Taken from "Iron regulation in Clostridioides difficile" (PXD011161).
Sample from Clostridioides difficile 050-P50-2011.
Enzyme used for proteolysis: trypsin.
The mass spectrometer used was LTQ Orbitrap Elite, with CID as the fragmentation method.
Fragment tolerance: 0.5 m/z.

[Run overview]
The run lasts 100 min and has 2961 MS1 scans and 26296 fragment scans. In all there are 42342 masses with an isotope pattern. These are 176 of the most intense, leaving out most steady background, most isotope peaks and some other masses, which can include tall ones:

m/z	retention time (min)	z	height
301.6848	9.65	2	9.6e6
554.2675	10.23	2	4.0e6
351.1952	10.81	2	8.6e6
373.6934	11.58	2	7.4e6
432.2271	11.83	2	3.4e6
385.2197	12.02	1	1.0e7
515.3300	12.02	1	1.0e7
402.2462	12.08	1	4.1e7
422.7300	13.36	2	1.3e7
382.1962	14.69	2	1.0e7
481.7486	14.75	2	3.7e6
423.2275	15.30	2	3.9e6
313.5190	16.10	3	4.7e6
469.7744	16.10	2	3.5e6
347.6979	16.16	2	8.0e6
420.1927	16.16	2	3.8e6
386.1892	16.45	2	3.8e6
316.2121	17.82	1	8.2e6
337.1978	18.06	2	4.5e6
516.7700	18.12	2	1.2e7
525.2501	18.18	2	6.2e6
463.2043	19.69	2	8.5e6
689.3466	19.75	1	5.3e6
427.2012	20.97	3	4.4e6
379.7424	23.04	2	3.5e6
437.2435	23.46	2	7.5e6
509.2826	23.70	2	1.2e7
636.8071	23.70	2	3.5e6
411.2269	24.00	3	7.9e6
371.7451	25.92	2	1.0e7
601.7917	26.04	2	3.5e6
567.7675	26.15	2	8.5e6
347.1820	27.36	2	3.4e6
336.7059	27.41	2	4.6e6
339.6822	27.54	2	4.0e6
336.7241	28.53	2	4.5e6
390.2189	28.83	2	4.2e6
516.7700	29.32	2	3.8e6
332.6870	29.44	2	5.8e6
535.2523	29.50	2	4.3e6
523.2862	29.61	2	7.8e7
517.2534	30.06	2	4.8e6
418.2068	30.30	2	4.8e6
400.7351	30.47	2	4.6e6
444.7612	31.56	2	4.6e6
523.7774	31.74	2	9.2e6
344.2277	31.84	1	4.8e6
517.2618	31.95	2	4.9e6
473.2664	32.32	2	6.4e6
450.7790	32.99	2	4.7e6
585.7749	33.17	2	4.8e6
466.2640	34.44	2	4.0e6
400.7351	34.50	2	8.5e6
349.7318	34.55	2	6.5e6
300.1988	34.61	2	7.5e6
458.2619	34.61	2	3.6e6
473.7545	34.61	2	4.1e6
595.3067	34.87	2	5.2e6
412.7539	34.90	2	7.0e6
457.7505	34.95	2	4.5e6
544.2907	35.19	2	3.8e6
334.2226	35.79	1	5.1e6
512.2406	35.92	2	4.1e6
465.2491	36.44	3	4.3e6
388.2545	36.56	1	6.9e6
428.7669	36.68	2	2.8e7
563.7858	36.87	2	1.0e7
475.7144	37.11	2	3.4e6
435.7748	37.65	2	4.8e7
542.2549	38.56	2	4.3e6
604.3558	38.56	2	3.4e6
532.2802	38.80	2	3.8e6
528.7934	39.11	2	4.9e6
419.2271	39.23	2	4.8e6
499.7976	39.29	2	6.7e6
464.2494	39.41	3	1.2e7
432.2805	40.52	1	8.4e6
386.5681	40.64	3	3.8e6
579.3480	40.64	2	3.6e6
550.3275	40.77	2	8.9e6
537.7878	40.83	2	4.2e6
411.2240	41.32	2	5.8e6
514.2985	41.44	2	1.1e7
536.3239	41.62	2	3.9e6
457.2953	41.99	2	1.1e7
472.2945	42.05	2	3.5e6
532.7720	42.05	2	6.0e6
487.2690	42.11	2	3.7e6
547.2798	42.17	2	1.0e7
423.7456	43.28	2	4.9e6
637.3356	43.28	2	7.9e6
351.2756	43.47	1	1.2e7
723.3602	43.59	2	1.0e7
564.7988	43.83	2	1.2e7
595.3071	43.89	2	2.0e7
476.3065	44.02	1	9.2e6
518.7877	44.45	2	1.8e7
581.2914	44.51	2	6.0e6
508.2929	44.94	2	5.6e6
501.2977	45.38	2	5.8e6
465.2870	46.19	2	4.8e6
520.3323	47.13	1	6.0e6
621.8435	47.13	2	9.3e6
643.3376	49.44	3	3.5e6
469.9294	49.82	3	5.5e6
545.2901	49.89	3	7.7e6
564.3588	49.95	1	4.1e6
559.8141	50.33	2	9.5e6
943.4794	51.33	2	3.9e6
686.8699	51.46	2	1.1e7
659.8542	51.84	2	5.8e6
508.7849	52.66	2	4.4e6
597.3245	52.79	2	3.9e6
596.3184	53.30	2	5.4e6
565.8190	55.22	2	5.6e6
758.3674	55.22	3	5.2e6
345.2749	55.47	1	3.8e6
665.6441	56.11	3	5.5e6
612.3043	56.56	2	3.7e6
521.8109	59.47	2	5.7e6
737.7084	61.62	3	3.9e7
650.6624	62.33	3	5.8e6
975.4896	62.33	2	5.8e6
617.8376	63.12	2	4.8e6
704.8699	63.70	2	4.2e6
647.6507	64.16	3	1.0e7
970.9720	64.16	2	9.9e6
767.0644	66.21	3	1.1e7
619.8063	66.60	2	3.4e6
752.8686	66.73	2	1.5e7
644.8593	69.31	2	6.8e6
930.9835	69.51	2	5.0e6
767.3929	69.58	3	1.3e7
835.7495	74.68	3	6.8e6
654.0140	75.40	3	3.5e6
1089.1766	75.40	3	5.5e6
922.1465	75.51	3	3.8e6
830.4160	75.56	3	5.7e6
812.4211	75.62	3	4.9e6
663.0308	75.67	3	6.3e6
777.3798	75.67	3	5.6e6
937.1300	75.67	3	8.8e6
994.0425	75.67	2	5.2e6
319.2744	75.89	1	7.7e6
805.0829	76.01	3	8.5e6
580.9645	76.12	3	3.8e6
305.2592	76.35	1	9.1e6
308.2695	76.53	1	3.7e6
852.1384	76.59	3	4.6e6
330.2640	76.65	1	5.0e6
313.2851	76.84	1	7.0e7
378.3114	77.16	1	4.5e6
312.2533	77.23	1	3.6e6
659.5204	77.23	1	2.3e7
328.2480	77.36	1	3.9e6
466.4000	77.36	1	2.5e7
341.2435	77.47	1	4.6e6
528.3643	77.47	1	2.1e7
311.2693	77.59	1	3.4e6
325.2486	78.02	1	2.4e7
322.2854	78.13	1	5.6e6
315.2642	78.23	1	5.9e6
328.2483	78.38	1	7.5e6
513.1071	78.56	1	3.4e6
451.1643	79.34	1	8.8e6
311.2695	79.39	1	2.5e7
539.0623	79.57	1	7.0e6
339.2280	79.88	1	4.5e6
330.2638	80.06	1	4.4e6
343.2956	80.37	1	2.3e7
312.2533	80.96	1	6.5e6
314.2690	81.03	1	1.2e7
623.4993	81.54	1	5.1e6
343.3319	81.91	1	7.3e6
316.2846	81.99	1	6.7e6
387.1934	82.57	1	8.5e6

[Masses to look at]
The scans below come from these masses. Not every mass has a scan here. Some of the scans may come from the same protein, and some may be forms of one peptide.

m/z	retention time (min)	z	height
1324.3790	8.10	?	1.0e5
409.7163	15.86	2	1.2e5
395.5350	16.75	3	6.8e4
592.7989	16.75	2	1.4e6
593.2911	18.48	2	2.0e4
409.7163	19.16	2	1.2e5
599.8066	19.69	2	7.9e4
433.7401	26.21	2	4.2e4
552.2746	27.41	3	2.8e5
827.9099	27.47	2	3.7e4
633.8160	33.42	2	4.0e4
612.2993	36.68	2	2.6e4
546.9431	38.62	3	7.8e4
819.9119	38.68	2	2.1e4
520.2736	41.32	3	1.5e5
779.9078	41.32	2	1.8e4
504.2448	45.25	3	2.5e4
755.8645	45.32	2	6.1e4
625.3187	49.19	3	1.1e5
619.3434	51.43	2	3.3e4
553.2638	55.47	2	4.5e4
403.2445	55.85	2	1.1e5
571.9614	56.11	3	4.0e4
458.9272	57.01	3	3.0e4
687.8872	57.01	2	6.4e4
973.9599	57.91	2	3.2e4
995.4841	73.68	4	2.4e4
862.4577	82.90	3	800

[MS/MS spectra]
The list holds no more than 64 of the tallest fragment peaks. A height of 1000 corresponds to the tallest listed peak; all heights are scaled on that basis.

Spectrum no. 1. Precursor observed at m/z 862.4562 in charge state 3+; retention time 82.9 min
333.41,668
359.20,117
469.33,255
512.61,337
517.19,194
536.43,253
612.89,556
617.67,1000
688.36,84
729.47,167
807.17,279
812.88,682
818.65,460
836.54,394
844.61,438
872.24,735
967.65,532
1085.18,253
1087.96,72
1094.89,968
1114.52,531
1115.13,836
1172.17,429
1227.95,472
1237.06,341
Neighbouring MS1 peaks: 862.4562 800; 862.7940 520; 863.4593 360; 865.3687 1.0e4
Assigned peaks: none made
Candidates: not identified

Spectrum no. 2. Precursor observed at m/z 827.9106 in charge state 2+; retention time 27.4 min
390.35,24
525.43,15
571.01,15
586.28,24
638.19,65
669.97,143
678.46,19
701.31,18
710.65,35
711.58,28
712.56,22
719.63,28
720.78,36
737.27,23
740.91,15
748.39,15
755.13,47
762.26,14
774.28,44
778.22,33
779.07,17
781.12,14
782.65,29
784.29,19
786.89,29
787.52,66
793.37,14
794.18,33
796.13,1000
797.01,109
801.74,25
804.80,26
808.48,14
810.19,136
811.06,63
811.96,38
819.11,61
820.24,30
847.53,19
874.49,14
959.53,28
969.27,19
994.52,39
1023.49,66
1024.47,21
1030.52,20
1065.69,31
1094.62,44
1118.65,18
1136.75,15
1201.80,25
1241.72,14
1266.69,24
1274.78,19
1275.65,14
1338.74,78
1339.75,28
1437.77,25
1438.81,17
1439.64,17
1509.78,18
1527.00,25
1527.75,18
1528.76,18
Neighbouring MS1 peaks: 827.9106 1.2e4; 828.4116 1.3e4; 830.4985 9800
Assigned peaks: 669.97 y13++, 1023.49 y10+, 819.11 precursor-H2O++, 1094.62 y11+, 994.52 b9+, 1065.69 b10+, 1527.00 y15+, 1437.77 b14+, 390.35 y4+, 1024.47 y10+ 13C, 1438.81 b14+ 13C
Candidates:
1. KSTPFASQM[Oxidation]AAETAAK [0.99]
From: Small ribosomal subunit protein uS11 (rpsK, Q18CI7)

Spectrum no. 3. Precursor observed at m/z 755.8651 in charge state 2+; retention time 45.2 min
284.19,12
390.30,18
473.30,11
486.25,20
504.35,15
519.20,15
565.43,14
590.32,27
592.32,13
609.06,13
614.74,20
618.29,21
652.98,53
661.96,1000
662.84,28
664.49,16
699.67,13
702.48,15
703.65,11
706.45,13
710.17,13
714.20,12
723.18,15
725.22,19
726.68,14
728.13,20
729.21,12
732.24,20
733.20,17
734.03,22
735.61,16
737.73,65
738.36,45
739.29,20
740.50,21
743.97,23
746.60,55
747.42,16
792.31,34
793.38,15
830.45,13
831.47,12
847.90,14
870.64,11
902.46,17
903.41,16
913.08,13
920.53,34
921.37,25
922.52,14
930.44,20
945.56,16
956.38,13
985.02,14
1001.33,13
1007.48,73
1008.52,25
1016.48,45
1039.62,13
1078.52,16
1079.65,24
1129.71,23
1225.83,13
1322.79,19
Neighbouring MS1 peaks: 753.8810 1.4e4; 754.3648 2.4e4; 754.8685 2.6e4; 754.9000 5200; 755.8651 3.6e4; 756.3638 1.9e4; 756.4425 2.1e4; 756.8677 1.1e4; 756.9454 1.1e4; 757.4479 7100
Assigned peaks: 661.96 y13++, 1007.48 y10+, 652.98 y13-H2O++, 792.31 y8+, 920.53 y9+, 590.32 y6+, 921.37 b9+, 1008.52 y10+ 13C, 486.25 b5-H2O+, 793.38 y8+ 13C, 922.52 b9+ 13C
Candidates:
1. STPFASQMAAETAAK [0.99]
From: Small ribosomal subunit protein uS11 (rpsK, Q18CI7)

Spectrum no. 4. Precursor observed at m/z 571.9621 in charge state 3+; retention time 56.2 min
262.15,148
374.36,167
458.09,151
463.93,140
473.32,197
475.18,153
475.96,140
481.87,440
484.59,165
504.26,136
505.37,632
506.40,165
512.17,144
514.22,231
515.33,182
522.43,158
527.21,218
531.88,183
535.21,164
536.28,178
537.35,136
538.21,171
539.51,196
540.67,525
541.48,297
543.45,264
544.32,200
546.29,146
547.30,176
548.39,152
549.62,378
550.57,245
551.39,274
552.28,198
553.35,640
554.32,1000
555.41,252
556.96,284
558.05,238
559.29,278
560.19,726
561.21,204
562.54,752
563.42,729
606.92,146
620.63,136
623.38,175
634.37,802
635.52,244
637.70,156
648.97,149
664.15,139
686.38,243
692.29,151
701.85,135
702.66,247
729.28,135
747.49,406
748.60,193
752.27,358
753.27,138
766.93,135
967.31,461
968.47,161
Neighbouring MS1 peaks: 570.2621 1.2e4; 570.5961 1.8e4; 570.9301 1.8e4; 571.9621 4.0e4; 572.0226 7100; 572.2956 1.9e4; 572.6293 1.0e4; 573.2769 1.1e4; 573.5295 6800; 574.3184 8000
Assigned peaks: 634.37 y6+, 505.37 y5+, 540.67 b9++, 481.87 y9++, 747.49 y7+, 752.27 b6+, 702.66 y13++, 635.52 y6+ 13C, 748.60 y7+ 13C, 623.38 b5+, 374.36 y7++, 506.40 y5+ 13C, 546.29 y10++, 753.27 b6+ 13C
Candidates:
1. YFIQAESQLEGSTIK [0.99]
From: M24 family peptidase (pepQ, A0AB74R139)

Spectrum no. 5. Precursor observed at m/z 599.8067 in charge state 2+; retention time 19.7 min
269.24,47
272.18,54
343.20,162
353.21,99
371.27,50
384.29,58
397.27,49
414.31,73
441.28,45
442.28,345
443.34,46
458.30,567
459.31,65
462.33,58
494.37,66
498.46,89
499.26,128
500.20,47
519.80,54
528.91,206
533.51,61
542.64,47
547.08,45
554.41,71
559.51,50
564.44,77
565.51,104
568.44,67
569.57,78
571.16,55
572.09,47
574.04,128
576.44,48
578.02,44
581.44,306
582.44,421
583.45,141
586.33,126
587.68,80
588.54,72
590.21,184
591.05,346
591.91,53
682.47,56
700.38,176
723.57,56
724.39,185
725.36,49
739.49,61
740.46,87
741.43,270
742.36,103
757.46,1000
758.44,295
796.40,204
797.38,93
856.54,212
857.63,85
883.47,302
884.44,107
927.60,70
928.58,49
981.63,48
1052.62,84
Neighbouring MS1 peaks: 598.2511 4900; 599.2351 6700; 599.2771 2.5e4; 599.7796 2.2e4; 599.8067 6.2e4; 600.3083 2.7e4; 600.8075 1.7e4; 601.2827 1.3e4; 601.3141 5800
Assigned peaks: 757.46 y7+, 458.30 y4+, 591.05 precursor-H2O++, 442.28 b5+, 758.44 y7+ 13C, 741.43 b8+, 856.54 y8+, 528.91 y10++, 724.39 b8-NH3+, 700.38 y6+, 343.20 b4+, 499.26 b6+, 586.33 y5+, 742.36 b8+ 13C, 740.46 y7-NH3+, 857.63 y8+ 13C, 1052.62 b11+, 564.44 y11++, 414.31 a5+, 927.60 y9+, 568.44 y5-H2O+, 459.31 y4+ 13C, 739.49 y7-H2O+, 682.47 y6-H2O+, 272.18 b3+, 725.36 b8-NH3+ 13C, 928.58 y9+ 13C, 981.63 b10+, 500.20 b6+ 13C, 443.34 b5+ 13C, 441.28 y4-NH3+
Candidates:
1. AAEAVGNQPE[Methyl]AK [0.85]
From: ATP synthase subunit c (atpE, Q180X0)

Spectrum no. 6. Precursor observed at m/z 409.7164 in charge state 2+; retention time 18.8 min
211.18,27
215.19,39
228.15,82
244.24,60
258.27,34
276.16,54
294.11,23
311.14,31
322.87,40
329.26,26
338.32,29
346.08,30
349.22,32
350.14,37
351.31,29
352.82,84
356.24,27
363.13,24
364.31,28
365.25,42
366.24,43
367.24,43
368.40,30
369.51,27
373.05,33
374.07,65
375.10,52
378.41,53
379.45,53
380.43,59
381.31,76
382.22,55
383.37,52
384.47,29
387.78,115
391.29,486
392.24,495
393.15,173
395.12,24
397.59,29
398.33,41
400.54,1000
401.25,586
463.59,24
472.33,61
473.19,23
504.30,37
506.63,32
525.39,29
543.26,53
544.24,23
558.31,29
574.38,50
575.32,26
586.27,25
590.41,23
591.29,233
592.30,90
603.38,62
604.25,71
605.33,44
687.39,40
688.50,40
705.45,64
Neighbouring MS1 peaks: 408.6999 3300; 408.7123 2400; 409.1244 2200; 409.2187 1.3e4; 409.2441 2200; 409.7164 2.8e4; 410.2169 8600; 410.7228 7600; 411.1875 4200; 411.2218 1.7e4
Assigned peaks: none made
Candidates: unassigned

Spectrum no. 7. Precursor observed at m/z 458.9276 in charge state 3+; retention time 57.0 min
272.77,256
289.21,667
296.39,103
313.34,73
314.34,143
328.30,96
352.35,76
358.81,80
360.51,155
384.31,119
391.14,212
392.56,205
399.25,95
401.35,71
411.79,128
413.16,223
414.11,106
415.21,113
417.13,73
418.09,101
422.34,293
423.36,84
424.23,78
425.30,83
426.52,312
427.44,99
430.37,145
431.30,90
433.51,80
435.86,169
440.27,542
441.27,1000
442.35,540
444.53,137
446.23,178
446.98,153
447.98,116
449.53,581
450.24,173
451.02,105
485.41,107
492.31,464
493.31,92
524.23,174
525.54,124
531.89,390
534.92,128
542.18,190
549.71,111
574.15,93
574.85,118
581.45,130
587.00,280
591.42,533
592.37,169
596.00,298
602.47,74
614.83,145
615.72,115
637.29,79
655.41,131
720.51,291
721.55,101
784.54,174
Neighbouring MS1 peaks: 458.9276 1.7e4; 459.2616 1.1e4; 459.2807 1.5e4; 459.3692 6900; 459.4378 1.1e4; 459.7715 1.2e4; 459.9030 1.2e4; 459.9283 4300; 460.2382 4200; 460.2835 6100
Assigned peaks: 591.42 y5+, 492.31 y4+, 531.89 y10++, 596.00 y11++, 720.51 y6+, 391.14 y3+, 784.54 b8+, 592.37 y5+ 13C, 614.83 b12++, 655.41 b7+, 384.31 b4+, 485.41 b5+, 721.55 y6+ 13C, 328.30 b7++, 493.31 y4+ 13C, 637.29 b7-H2O+, 313.34 b3+, 417.13 y7++
Candidates:
1. ALQATGLEVTMIK [0.99]
From: Small ribosomal subunit protein uS11 (rpsK, Q18CI7)

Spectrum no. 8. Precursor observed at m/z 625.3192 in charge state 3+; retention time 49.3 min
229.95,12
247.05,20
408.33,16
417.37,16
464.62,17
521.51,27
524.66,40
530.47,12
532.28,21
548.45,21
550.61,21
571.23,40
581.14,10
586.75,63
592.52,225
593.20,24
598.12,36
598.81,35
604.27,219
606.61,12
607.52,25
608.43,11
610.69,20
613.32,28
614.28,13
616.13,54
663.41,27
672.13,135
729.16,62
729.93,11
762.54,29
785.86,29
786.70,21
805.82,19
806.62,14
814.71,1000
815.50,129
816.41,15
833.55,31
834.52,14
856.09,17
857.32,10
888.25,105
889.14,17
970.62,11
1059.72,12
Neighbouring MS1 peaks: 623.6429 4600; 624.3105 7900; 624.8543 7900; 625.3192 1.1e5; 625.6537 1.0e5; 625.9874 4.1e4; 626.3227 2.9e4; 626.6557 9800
Assigned peaks: 814.71 y16++, 592.52 y17+++, 672.13 y13++, 888.25 y17++, 729.16 y14++, 833.55 y8+, 762.54 y7+, 663.41 y6+, 548.45 y5+, 532.28 b5+, 834.52 y8+ 13C, 1059.72 y10+
Candidates:
1. VM[Oxidation]GNNPADLLAVDSRTGK [0.99]
From: Desmoglein-1 (DSG1, Q02413, Homo sapiens), a common contaminant

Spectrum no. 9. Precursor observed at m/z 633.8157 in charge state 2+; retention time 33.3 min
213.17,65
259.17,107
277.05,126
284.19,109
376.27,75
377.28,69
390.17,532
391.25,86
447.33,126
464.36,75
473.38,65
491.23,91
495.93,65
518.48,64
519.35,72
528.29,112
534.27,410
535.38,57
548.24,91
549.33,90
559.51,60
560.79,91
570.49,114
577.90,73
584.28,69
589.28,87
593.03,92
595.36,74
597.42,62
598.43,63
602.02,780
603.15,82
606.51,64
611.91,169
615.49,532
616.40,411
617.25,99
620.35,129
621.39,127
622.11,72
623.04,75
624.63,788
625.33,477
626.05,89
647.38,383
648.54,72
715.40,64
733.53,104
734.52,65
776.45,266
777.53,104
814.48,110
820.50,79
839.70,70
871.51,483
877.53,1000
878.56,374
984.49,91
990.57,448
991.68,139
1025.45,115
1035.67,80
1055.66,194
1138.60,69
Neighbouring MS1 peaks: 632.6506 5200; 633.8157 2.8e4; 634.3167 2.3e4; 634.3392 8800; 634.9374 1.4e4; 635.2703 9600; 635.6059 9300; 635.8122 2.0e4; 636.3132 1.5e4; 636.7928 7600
Assigned peaks: 877.53 y8+, 624.63 precursor-H2O++, 390.17 b3+, 990.57 y9+, 534.27 y5+, 647.38 y6+, 878.56 y8+ 13C, 776.45 y7+, 991.68 y9+ 13C, 620.35 b5+, 277.05 b2+, 447.33 y4+, 259.17 b2-H2O+, 777.53 y7+ 13C, 491.23 b4+, 391.25 b3+ 13C, 820.50 b7+, 376.27 y3+, 648.54 y6+ 13C, 495.93 y9++, 715.40 b6-H2O+, 535.38 y5+ 13C
Candidates:
1. M[Oxidation]EITEISATQK [0.99]
From: M24 family peptidase (pepQ, A0AB74R139)

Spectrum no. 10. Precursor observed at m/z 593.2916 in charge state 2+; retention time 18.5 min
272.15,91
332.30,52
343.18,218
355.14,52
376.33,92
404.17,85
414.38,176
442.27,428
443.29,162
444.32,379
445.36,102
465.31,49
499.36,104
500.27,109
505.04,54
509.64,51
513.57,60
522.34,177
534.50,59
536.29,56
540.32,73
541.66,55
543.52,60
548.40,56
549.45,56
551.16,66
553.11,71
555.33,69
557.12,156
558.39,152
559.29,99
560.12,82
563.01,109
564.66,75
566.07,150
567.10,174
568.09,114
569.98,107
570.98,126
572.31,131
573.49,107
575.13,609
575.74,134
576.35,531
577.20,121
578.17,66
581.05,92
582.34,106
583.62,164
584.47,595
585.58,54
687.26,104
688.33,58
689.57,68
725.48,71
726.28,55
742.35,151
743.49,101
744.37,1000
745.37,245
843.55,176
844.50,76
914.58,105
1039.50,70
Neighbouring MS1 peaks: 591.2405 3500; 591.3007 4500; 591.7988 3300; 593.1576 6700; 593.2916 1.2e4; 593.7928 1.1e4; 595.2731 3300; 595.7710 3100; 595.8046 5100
Compared with scan 5, the neutral mass is about 13.03 Da lighter. Recurring here: that scan's b3+, b4+, b5+ and b6+. Moved by the same mass: scan 5's b11+ to 1039.50, y6+ to 687.26, y7+ to 744.37, y8+ to 843.55, y9+ to 914.58.
Assigned peaks: 744.37 y7+, 584.47 precursor-H2O++, 442.27 b5+, 444.32 y4+, 745.37 y7+ 13C, 343.18 b4+, 522.34 y10++, 843.55 y8+, 443.29 b5+ 13C, 742.35 b8+, 572.31 y5+, 914.58 y9+, 499.36 b6+, 687.26 y6+, 445.36 y4+ 13C, 272.15 b3+, 844.50 y8+ 13C, 725.48 b8-NH3+, 1039.50 b11+, 555.33 y5-NH3+, 688.33 y6+ 13C
Candidates:
1. AAEAVGN[Deamidated]QPEAK [0.90]
2. AAEAVGNQ[Deamidated]PEAK [0.05]
Localization is not certain.
From: ATP synthase subunit c (atpE, Q180X0)

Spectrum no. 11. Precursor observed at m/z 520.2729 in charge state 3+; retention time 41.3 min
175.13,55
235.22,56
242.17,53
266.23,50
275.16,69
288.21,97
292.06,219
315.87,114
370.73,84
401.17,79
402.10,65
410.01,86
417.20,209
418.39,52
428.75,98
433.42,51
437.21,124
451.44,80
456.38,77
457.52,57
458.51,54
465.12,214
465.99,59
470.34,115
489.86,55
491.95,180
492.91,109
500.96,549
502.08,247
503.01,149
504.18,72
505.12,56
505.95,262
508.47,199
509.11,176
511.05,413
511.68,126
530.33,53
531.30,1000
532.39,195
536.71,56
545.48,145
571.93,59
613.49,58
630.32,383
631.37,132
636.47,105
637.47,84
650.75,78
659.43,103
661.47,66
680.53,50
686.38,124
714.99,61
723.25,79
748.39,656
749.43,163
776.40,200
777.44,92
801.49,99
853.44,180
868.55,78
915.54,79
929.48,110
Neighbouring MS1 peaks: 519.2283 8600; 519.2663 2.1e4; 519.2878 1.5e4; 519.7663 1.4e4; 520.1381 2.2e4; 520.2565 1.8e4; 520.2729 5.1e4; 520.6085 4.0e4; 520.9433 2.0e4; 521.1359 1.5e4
Assigned peaks: 531.30 y4+, 630.32 y5+, 505.95 b9-H2O++, 465.12 b8++, 417.20 y3+, 532.39 y4+ 13C, 545.48 y9++, 631.37 y5+ 13C, 437.21 y7++, 686.38 b6+, 470.34 b4+, 315.87 y5++, 929.48 b8+, 636.47 b11++, 659.43 y11++, 801.49 b7+, 288.21 y2+, 370.73 y6-H2O++, 401.17 b7++, 571.93 b10++, 175.13 y1+, 242.17 b2+, 418.39 y3+ 13C, 266.23 y4++
Candidates:
1. IKDLSEDQVNELR [0.99]
From: Small ribosomal subunit protein uS13 (rpsM, Q18CI0)

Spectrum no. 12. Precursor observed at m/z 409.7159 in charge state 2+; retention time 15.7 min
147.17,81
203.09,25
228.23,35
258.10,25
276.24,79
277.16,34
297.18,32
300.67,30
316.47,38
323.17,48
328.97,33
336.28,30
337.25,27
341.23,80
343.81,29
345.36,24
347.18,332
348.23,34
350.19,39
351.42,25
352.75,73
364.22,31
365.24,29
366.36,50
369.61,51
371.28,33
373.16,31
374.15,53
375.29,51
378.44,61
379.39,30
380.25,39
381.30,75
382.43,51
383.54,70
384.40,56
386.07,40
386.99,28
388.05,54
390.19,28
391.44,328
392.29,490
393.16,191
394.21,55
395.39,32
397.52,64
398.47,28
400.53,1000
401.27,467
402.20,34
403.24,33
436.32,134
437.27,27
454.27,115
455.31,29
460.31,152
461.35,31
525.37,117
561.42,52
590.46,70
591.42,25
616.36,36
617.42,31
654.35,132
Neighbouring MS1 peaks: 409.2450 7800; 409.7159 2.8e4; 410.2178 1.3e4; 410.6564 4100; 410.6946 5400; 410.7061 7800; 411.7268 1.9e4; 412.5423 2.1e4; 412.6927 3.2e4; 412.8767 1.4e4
Assigned peaks: 400.53 precursor-H2O++, 347.18 y3+, 460.31 y4+, 654.35 b7-H2O+, 525.37 b6-H2O+, 454.27 b5-H2O+, 147.17 y1+, 341.23 b4-H2O+, 276.24 y2+, 561.42 y5+, 461.35 y4+ 13C, 455.31 b5-H2O+ 13C
Candidates:
1. EGATLAEK [0.98]
From: M24 family peptidase (pepQ, A0AB74R139)

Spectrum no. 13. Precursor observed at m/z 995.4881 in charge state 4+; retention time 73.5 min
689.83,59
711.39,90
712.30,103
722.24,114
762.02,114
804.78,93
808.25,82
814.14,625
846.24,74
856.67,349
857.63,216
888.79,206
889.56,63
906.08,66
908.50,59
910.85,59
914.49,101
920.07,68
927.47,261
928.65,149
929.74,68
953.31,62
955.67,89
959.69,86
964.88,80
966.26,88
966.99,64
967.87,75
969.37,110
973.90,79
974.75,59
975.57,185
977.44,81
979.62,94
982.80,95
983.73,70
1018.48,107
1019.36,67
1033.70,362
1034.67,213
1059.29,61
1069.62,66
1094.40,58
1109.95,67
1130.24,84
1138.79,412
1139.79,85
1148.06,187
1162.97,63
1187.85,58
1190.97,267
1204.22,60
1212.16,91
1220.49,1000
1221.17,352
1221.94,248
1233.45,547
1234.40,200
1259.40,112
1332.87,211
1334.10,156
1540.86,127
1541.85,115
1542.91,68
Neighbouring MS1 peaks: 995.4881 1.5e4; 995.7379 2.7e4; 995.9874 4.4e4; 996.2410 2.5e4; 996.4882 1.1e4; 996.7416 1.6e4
Assigned peaks: none made
Candidates: none found

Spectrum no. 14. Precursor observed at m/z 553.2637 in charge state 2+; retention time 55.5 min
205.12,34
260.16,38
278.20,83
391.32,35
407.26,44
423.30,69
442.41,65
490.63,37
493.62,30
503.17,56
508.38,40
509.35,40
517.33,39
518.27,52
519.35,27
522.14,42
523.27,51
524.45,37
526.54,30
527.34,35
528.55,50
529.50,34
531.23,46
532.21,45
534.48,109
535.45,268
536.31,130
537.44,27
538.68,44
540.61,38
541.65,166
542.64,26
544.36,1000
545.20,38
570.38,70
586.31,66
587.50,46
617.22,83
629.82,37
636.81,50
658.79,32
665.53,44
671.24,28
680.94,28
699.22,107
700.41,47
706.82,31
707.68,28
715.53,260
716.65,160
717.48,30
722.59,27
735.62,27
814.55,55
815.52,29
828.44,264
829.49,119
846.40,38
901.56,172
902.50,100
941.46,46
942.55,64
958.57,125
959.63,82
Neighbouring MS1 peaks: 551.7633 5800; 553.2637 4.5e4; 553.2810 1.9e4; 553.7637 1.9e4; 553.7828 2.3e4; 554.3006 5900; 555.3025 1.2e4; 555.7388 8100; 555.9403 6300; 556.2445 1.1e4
Assigned peaks: 544.36 precursor-H2O++, 828.44 b7-H2O+, 901.56 y7+, 958.57 y8+, 829.49 b7-H2O+ 13C, 699.22 y5+, 902.50 y7+ 13C, 570.38 y4+, 423.30 y3+, 814.55 y6+, 518.27 b5-H2O+, 700.41 y5+ 13C, 407.26 b4+, 846.40 b7+, 260.16 y2+, 205.12 b2+, 815.52 y6+ 13C
Candidates:
1. FGSDEFYLK [0.99]
From: DNA polymerase III subunit alpha (dnaE, Q180P3)

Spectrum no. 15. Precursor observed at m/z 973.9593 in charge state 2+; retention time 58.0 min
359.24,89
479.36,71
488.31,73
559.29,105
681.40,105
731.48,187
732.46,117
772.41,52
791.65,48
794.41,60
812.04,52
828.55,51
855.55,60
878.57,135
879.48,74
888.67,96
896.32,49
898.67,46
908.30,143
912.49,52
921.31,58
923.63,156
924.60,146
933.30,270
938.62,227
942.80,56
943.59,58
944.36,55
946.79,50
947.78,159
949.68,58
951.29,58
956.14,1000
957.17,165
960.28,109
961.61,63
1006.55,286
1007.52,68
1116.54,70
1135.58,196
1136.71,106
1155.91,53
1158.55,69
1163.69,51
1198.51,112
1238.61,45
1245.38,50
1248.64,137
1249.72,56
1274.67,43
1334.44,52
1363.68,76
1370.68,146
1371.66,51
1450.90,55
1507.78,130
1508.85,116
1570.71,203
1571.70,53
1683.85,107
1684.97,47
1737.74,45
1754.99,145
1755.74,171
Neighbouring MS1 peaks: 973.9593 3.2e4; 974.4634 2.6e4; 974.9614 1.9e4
Assigned peaks: none made
Candidates: not identified

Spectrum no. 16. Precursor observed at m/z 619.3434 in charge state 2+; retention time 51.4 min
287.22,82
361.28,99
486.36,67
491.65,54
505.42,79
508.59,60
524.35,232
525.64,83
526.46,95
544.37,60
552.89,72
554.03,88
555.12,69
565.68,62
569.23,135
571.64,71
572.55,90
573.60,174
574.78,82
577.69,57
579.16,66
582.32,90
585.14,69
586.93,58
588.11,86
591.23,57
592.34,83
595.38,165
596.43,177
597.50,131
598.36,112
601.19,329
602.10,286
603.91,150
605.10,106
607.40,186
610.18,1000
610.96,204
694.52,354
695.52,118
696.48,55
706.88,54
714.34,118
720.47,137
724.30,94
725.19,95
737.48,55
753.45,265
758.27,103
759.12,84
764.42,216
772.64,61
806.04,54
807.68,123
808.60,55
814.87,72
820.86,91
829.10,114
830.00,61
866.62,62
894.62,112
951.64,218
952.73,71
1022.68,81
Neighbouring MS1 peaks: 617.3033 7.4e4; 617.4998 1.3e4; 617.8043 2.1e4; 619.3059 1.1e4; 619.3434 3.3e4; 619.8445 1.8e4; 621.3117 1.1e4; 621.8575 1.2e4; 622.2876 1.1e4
Assigned peaks: 610.18 precursor-H2O++, 694.52 y6+, 524.35 y4+, 951.64 y9+, 595.38 y5+, 807.68 y7+, 695.52 y6+ 13C, 714.34 b9+, 894.62 y8+, 361.28 y3+, 287.22 b4+, 1022.68 y10+, 952.73 y9+ 13C, 544.37 b7+, 808.60 y7+ 13C
Candidates:
1. GSAAGSIVAYTLK [0.99]
From: DNA polymerase III subunit alpha (dnaE, Q180P3)

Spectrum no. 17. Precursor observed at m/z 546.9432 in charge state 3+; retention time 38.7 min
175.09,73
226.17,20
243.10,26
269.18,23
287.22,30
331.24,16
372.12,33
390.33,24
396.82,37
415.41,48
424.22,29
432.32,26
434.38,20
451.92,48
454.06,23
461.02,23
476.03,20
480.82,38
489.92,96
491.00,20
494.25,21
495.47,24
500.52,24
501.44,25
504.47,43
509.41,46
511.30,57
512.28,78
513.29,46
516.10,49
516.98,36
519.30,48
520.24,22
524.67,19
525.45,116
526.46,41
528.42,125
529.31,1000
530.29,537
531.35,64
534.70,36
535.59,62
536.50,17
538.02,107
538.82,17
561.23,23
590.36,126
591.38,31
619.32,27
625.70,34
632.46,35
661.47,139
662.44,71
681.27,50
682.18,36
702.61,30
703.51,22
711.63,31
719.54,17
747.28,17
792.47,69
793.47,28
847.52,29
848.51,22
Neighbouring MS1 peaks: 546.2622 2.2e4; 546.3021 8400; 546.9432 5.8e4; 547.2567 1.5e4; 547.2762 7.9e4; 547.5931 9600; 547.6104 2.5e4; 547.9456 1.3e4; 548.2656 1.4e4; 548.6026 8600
Assigned peaks: 661.47 y7+, 590.36 y6+, 525.45 b10++, 489.92 b9++, 662.44 y7+ 13C, 792.47 y8+, 519.30 y5+, 504.47 y10++, 396.82 y8++, 632.46 b6+, 591.38 y6+ 13C, 847.52 b8+, 793.47 y8+ 13C, 390.33 y4+, 520.24 y5+ 13C
Candidates:
1. KSTPFASQMAAETAAK [0.99]
From: Small ribosomal subunit protein uS11 (rpsK, Q18CI7)

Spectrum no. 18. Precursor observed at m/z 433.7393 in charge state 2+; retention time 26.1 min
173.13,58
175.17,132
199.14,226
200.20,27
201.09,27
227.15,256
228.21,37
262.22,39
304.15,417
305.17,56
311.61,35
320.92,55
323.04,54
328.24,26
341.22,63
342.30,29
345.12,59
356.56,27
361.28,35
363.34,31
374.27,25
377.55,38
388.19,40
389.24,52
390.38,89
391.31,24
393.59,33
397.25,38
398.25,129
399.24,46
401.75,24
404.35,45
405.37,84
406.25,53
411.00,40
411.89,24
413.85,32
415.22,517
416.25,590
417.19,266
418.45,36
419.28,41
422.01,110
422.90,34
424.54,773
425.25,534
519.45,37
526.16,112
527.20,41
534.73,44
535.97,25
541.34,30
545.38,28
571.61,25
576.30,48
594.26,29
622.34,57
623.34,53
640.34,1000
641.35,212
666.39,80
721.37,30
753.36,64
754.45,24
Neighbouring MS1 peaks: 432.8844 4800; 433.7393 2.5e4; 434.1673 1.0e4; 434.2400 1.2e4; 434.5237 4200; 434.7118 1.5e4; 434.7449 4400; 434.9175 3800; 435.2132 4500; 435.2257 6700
Assigned peaks: 640.34 y5+, 424.54 precursor-H2O++, 227.15 b2+, 199.14 a2+, 641.35 y5+ 13C, 175.17 y1+, 526.16 y4+, 753.36 y6+, 341.22 b3+, 622.34 y5-H2O+, 527.20 y4+ 13C, 262.22 y2+, 754.45 y6+ 13C
Candidates:
1. ILNTYSR [0.99]
From: ABC transporter sulfonate-family extracellular solute-binding protein (ssuA2, A0AAX3GZL7)

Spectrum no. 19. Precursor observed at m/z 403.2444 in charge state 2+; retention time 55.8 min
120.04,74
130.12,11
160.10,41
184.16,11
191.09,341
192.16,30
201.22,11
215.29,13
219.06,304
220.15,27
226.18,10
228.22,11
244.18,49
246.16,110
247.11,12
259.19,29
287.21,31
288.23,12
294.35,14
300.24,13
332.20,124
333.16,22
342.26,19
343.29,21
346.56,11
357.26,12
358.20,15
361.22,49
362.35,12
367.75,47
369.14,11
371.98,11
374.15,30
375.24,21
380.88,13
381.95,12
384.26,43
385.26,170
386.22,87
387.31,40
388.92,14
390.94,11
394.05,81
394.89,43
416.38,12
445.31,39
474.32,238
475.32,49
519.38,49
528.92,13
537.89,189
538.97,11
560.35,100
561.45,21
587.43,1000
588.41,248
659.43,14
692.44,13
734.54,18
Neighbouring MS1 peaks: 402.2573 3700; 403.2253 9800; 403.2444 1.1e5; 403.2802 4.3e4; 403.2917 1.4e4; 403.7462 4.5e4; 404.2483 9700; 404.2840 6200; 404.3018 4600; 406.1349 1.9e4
Assigned peaks: 587.43 y5+, 191.09 a2+, 219.06 b2+, 588.41 y5+ 13C, 474.32 y4+, 332.20 b3+, 246.16 y2+, 560.35 b5+, 394.05 precursor-H2O++, 120.04 imm F, 475.32 y4+ 13C, 361.22 y3+, 367.75 y6++, 445.31 b4+, 561.45 b5+ 13C, 343.29 y3-H2O+, 362.35 y3+ 13C
Candidates:
1. AFLLDVK [0.99]
From: M24 family peptidase (pepQ, A0AB74R139)

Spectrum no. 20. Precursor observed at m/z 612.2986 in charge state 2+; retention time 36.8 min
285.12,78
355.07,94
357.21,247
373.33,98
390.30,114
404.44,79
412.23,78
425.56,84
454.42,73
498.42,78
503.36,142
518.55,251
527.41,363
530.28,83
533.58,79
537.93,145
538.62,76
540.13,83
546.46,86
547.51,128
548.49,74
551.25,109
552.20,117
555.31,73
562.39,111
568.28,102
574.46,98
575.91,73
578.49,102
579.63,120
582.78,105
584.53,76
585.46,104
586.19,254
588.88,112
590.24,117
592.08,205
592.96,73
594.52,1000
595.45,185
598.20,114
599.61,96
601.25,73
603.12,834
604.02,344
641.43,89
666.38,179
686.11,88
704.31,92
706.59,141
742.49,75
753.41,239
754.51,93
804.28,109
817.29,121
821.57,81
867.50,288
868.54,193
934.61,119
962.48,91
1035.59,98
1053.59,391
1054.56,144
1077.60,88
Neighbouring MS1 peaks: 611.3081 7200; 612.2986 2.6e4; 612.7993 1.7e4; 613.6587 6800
Assigned peaks: 603.12 precursor-H2O++, 1053.59 y9+, 527.41 y9++, 867.50 y7+, 357.21 b4+, 753.41 y6+, 868.54 y7+ 13C, 666.38 y5+, 1054.56 y9+ 13C, 503.36 y4+, 390.30 y3+, 1035.59 y9-H2O+, 754.51 y6+ 13C, 704.31 b7-NH3+, 962.48 b9+, 1077.60 b10+, 530.28 a6+
Candidates:
1. GLGENSYIQDK [0.99]
From: Sirohydrochlorin cobaltochelatase (cbiK, A0AAX3H2L1)

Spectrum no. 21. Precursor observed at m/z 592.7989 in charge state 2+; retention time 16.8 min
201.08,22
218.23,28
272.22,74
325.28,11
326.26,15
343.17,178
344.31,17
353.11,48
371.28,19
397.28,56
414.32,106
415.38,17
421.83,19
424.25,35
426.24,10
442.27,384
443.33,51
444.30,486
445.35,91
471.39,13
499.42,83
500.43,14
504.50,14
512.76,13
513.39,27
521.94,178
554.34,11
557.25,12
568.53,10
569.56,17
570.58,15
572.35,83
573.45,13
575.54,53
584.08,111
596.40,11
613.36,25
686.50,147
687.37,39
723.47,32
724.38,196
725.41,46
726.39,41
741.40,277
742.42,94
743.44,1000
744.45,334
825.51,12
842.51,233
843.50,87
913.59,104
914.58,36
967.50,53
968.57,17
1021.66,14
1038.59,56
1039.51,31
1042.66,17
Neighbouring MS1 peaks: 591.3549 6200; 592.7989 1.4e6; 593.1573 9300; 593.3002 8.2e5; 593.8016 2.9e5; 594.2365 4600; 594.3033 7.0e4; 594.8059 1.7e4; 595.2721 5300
Relative to scan 10, the neutral mass is about 0.99 Da lighter. Recurring here: that scan's b3+, b4+, b5+, b6+, y4+, y5+ and y10++.
Assigned peaks: 743.44 y7+, 444.30 y4+, 442.27 b5+, 744.45 y7+ 13C, 741.40 b8+, 842.51 y8+, 724.38 b8-NH3+, 343.17 b4+, 521.94 y10++, 686.50 y6+, 584.08 precursor-H2O++, 414.32 a5+, 913.59 y9+, 742.42 b8+ 13C, 445.35 y4+ 13C, 843.50 y8+ 13C, 499.42 b6+, 572.35 y5+, 272.22 b3+, 1038.59 b11+, 967.50 b10+, 443.33 b5+ 13C, 687.37 y6+ 13C, 914.58 y9+ 13C, 424.25 b5-H2O+, 723.47 b8-H2O+, 1039.51 b11+ 13C, 218.23 y2+, 613.36 b7+, 968.57 b10+ 13C, 500.43 b6+ 13C, 573.45 y5+ 13C
Candidates:
1. AAEAVGNQPEAK [0.99]
From: ATP synthase subunit c (atpE, Q180X0)

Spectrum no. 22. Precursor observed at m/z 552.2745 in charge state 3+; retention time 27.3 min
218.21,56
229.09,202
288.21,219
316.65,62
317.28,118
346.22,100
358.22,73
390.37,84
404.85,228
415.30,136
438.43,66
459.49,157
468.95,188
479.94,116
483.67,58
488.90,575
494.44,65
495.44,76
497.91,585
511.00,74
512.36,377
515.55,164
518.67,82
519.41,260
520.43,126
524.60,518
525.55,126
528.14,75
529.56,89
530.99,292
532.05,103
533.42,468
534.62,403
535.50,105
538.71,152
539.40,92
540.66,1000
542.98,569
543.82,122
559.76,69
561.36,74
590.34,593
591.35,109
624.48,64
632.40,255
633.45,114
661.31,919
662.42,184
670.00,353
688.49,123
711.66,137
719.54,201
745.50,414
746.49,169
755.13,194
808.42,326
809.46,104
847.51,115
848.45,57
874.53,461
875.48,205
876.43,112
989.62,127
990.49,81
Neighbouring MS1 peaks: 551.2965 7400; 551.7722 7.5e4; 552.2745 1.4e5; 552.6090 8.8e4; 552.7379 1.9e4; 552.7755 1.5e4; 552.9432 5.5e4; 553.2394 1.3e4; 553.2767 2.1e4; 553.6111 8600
Relative to scan 17, the neutral mass is about 15.99 Da heavier. Shared peaks include scan 17's b6+, b8+, y4+, y5+, y6+ and y7+. Moved by the same mass, divided by the ion's charge: scan 17's b9++ to 497.91, b10++ to 533.42, y8+ to 808.42, y8++ to 404.85, y10++ to 512.36.
Assigned peaks: 661.31 y7+, 590.34 y6+, 497.91 b9++, 488.90 b9-H2O++, 533.42 b10++, 512.36 y10++, 670.00 y13++, 808.42 y8+, 519.41 y5+, 632.40 b6+, 404.85 y8++, 719.54 b14++ or b7+, 755.13 b15++ or y15-H2O++, 468.95 y9++, 662.42 y7+ 13C, 415.30 b8-H2O++, 317.28 b3+, 847.51 b8+, 591.35 y6+ 13C, 809.46 y8+ 13C, 390.37 y4+, 561.36 b5+, 559.76 b11-H2O++, 624.48 b12-H2O++, 316.65 b6++, 848.45 b8+ 13C, 218.21 y2+
Candidates:
1. KSTPFASQM[Oxidation]AAETAAK [0.99]
From: Small ribosomal subunit protein uS11 (rpsK, Q18CI7)

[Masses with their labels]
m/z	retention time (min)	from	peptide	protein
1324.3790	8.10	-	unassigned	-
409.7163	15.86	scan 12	EGATLAEK	pepQ
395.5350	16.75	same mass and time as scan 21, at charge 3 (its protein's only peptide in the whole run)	AAEAVGNQPEAK	atpE (rests on one peptide)
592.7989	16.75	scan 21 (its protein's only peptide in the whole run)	AAEAVGNQPEAK	atpE (rests on one peptide)
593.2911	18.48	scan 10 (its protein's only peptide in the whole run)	AAEAVGN[Deamidated]QPEAK (site uncertain)	atpE (rests on one peptide)
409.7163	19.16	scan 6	unassigned	-
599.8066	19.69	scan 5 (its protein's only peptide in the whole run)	AAEAVGNQPE[Methyl]AK	atpE (rests on one peptide)
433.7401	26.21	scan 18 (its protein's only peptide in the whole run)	ILNTYSR	ssuA2 (rests on one peptide)
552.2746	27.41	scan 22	KSTPFASQM[Oxidation]AAETAAK	rpsK
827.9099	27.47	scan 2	KSTPFASQM[Oxidation]AAETAAK	rpsK
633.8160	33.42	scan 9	M[Oxidation]EITEISATQK	pepQ
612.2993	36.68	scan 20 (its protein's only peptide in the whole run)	GLGENSYIQDK	cbiK (rests on one peptide)
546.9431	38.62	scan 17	KSTPFASQMAAETAAK	rpsK
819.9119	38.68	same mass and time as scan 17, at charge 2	KSTPFASQMAAETAAK	rpsK
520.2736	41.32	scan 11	IKDLSEDQVNELR	rpsM
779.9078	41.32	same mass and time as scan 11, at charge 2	IKDLSEDQVNELR	rpsM
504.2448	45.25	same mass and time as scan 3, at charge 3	STPFASQMAAETAAK	rpsK
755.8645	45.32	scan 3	STPFASQMAAETAAK	rpsK
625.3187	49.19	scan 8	VM[Oxidation]GNNPADLLAVDSRTGK	DSG1 of Homo sapiens, a contaminant
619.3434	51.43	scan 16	GSAAGSIVAYTLK	dnaE
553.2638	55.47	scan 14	FGSDEFYLK	dnaE
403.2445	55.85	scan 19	AFLLDVK	pepQ
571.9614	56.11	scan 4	YFIQAESQLEGSTIK	pepQ
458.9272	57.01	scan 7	ALQATGLEVTMIK	rpsK
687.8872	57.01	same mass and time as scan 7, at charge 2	ALQATGLEVTMIK	rpsK
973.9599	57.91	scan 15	unassigned	-
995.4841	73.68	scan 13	unassigned	-
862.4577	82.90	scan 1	unassigned	-

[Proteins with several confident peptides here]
- Scans 2, 3, 7, 17 and 22: 3 peptides of Small ribosomal subunit protein uS11 (rpsK, Q18CI7). These scans cover residues 60-75 and 102-114 of its 132 residues.
- Scans 4, 9, 12 and 19: 4 peptides of M24 family peptidase (pepQ, A0AB74R139). These scans cover residues 70-84, 121-128, 158-164 and 336-346 of its 597 residues.
- Scans 14 and 16: 2 peptides of DNA polymerase III subunit alpha (dnaE, Q180P3). These scans cover residues 239-247 and 360-372 of its 1189 residues.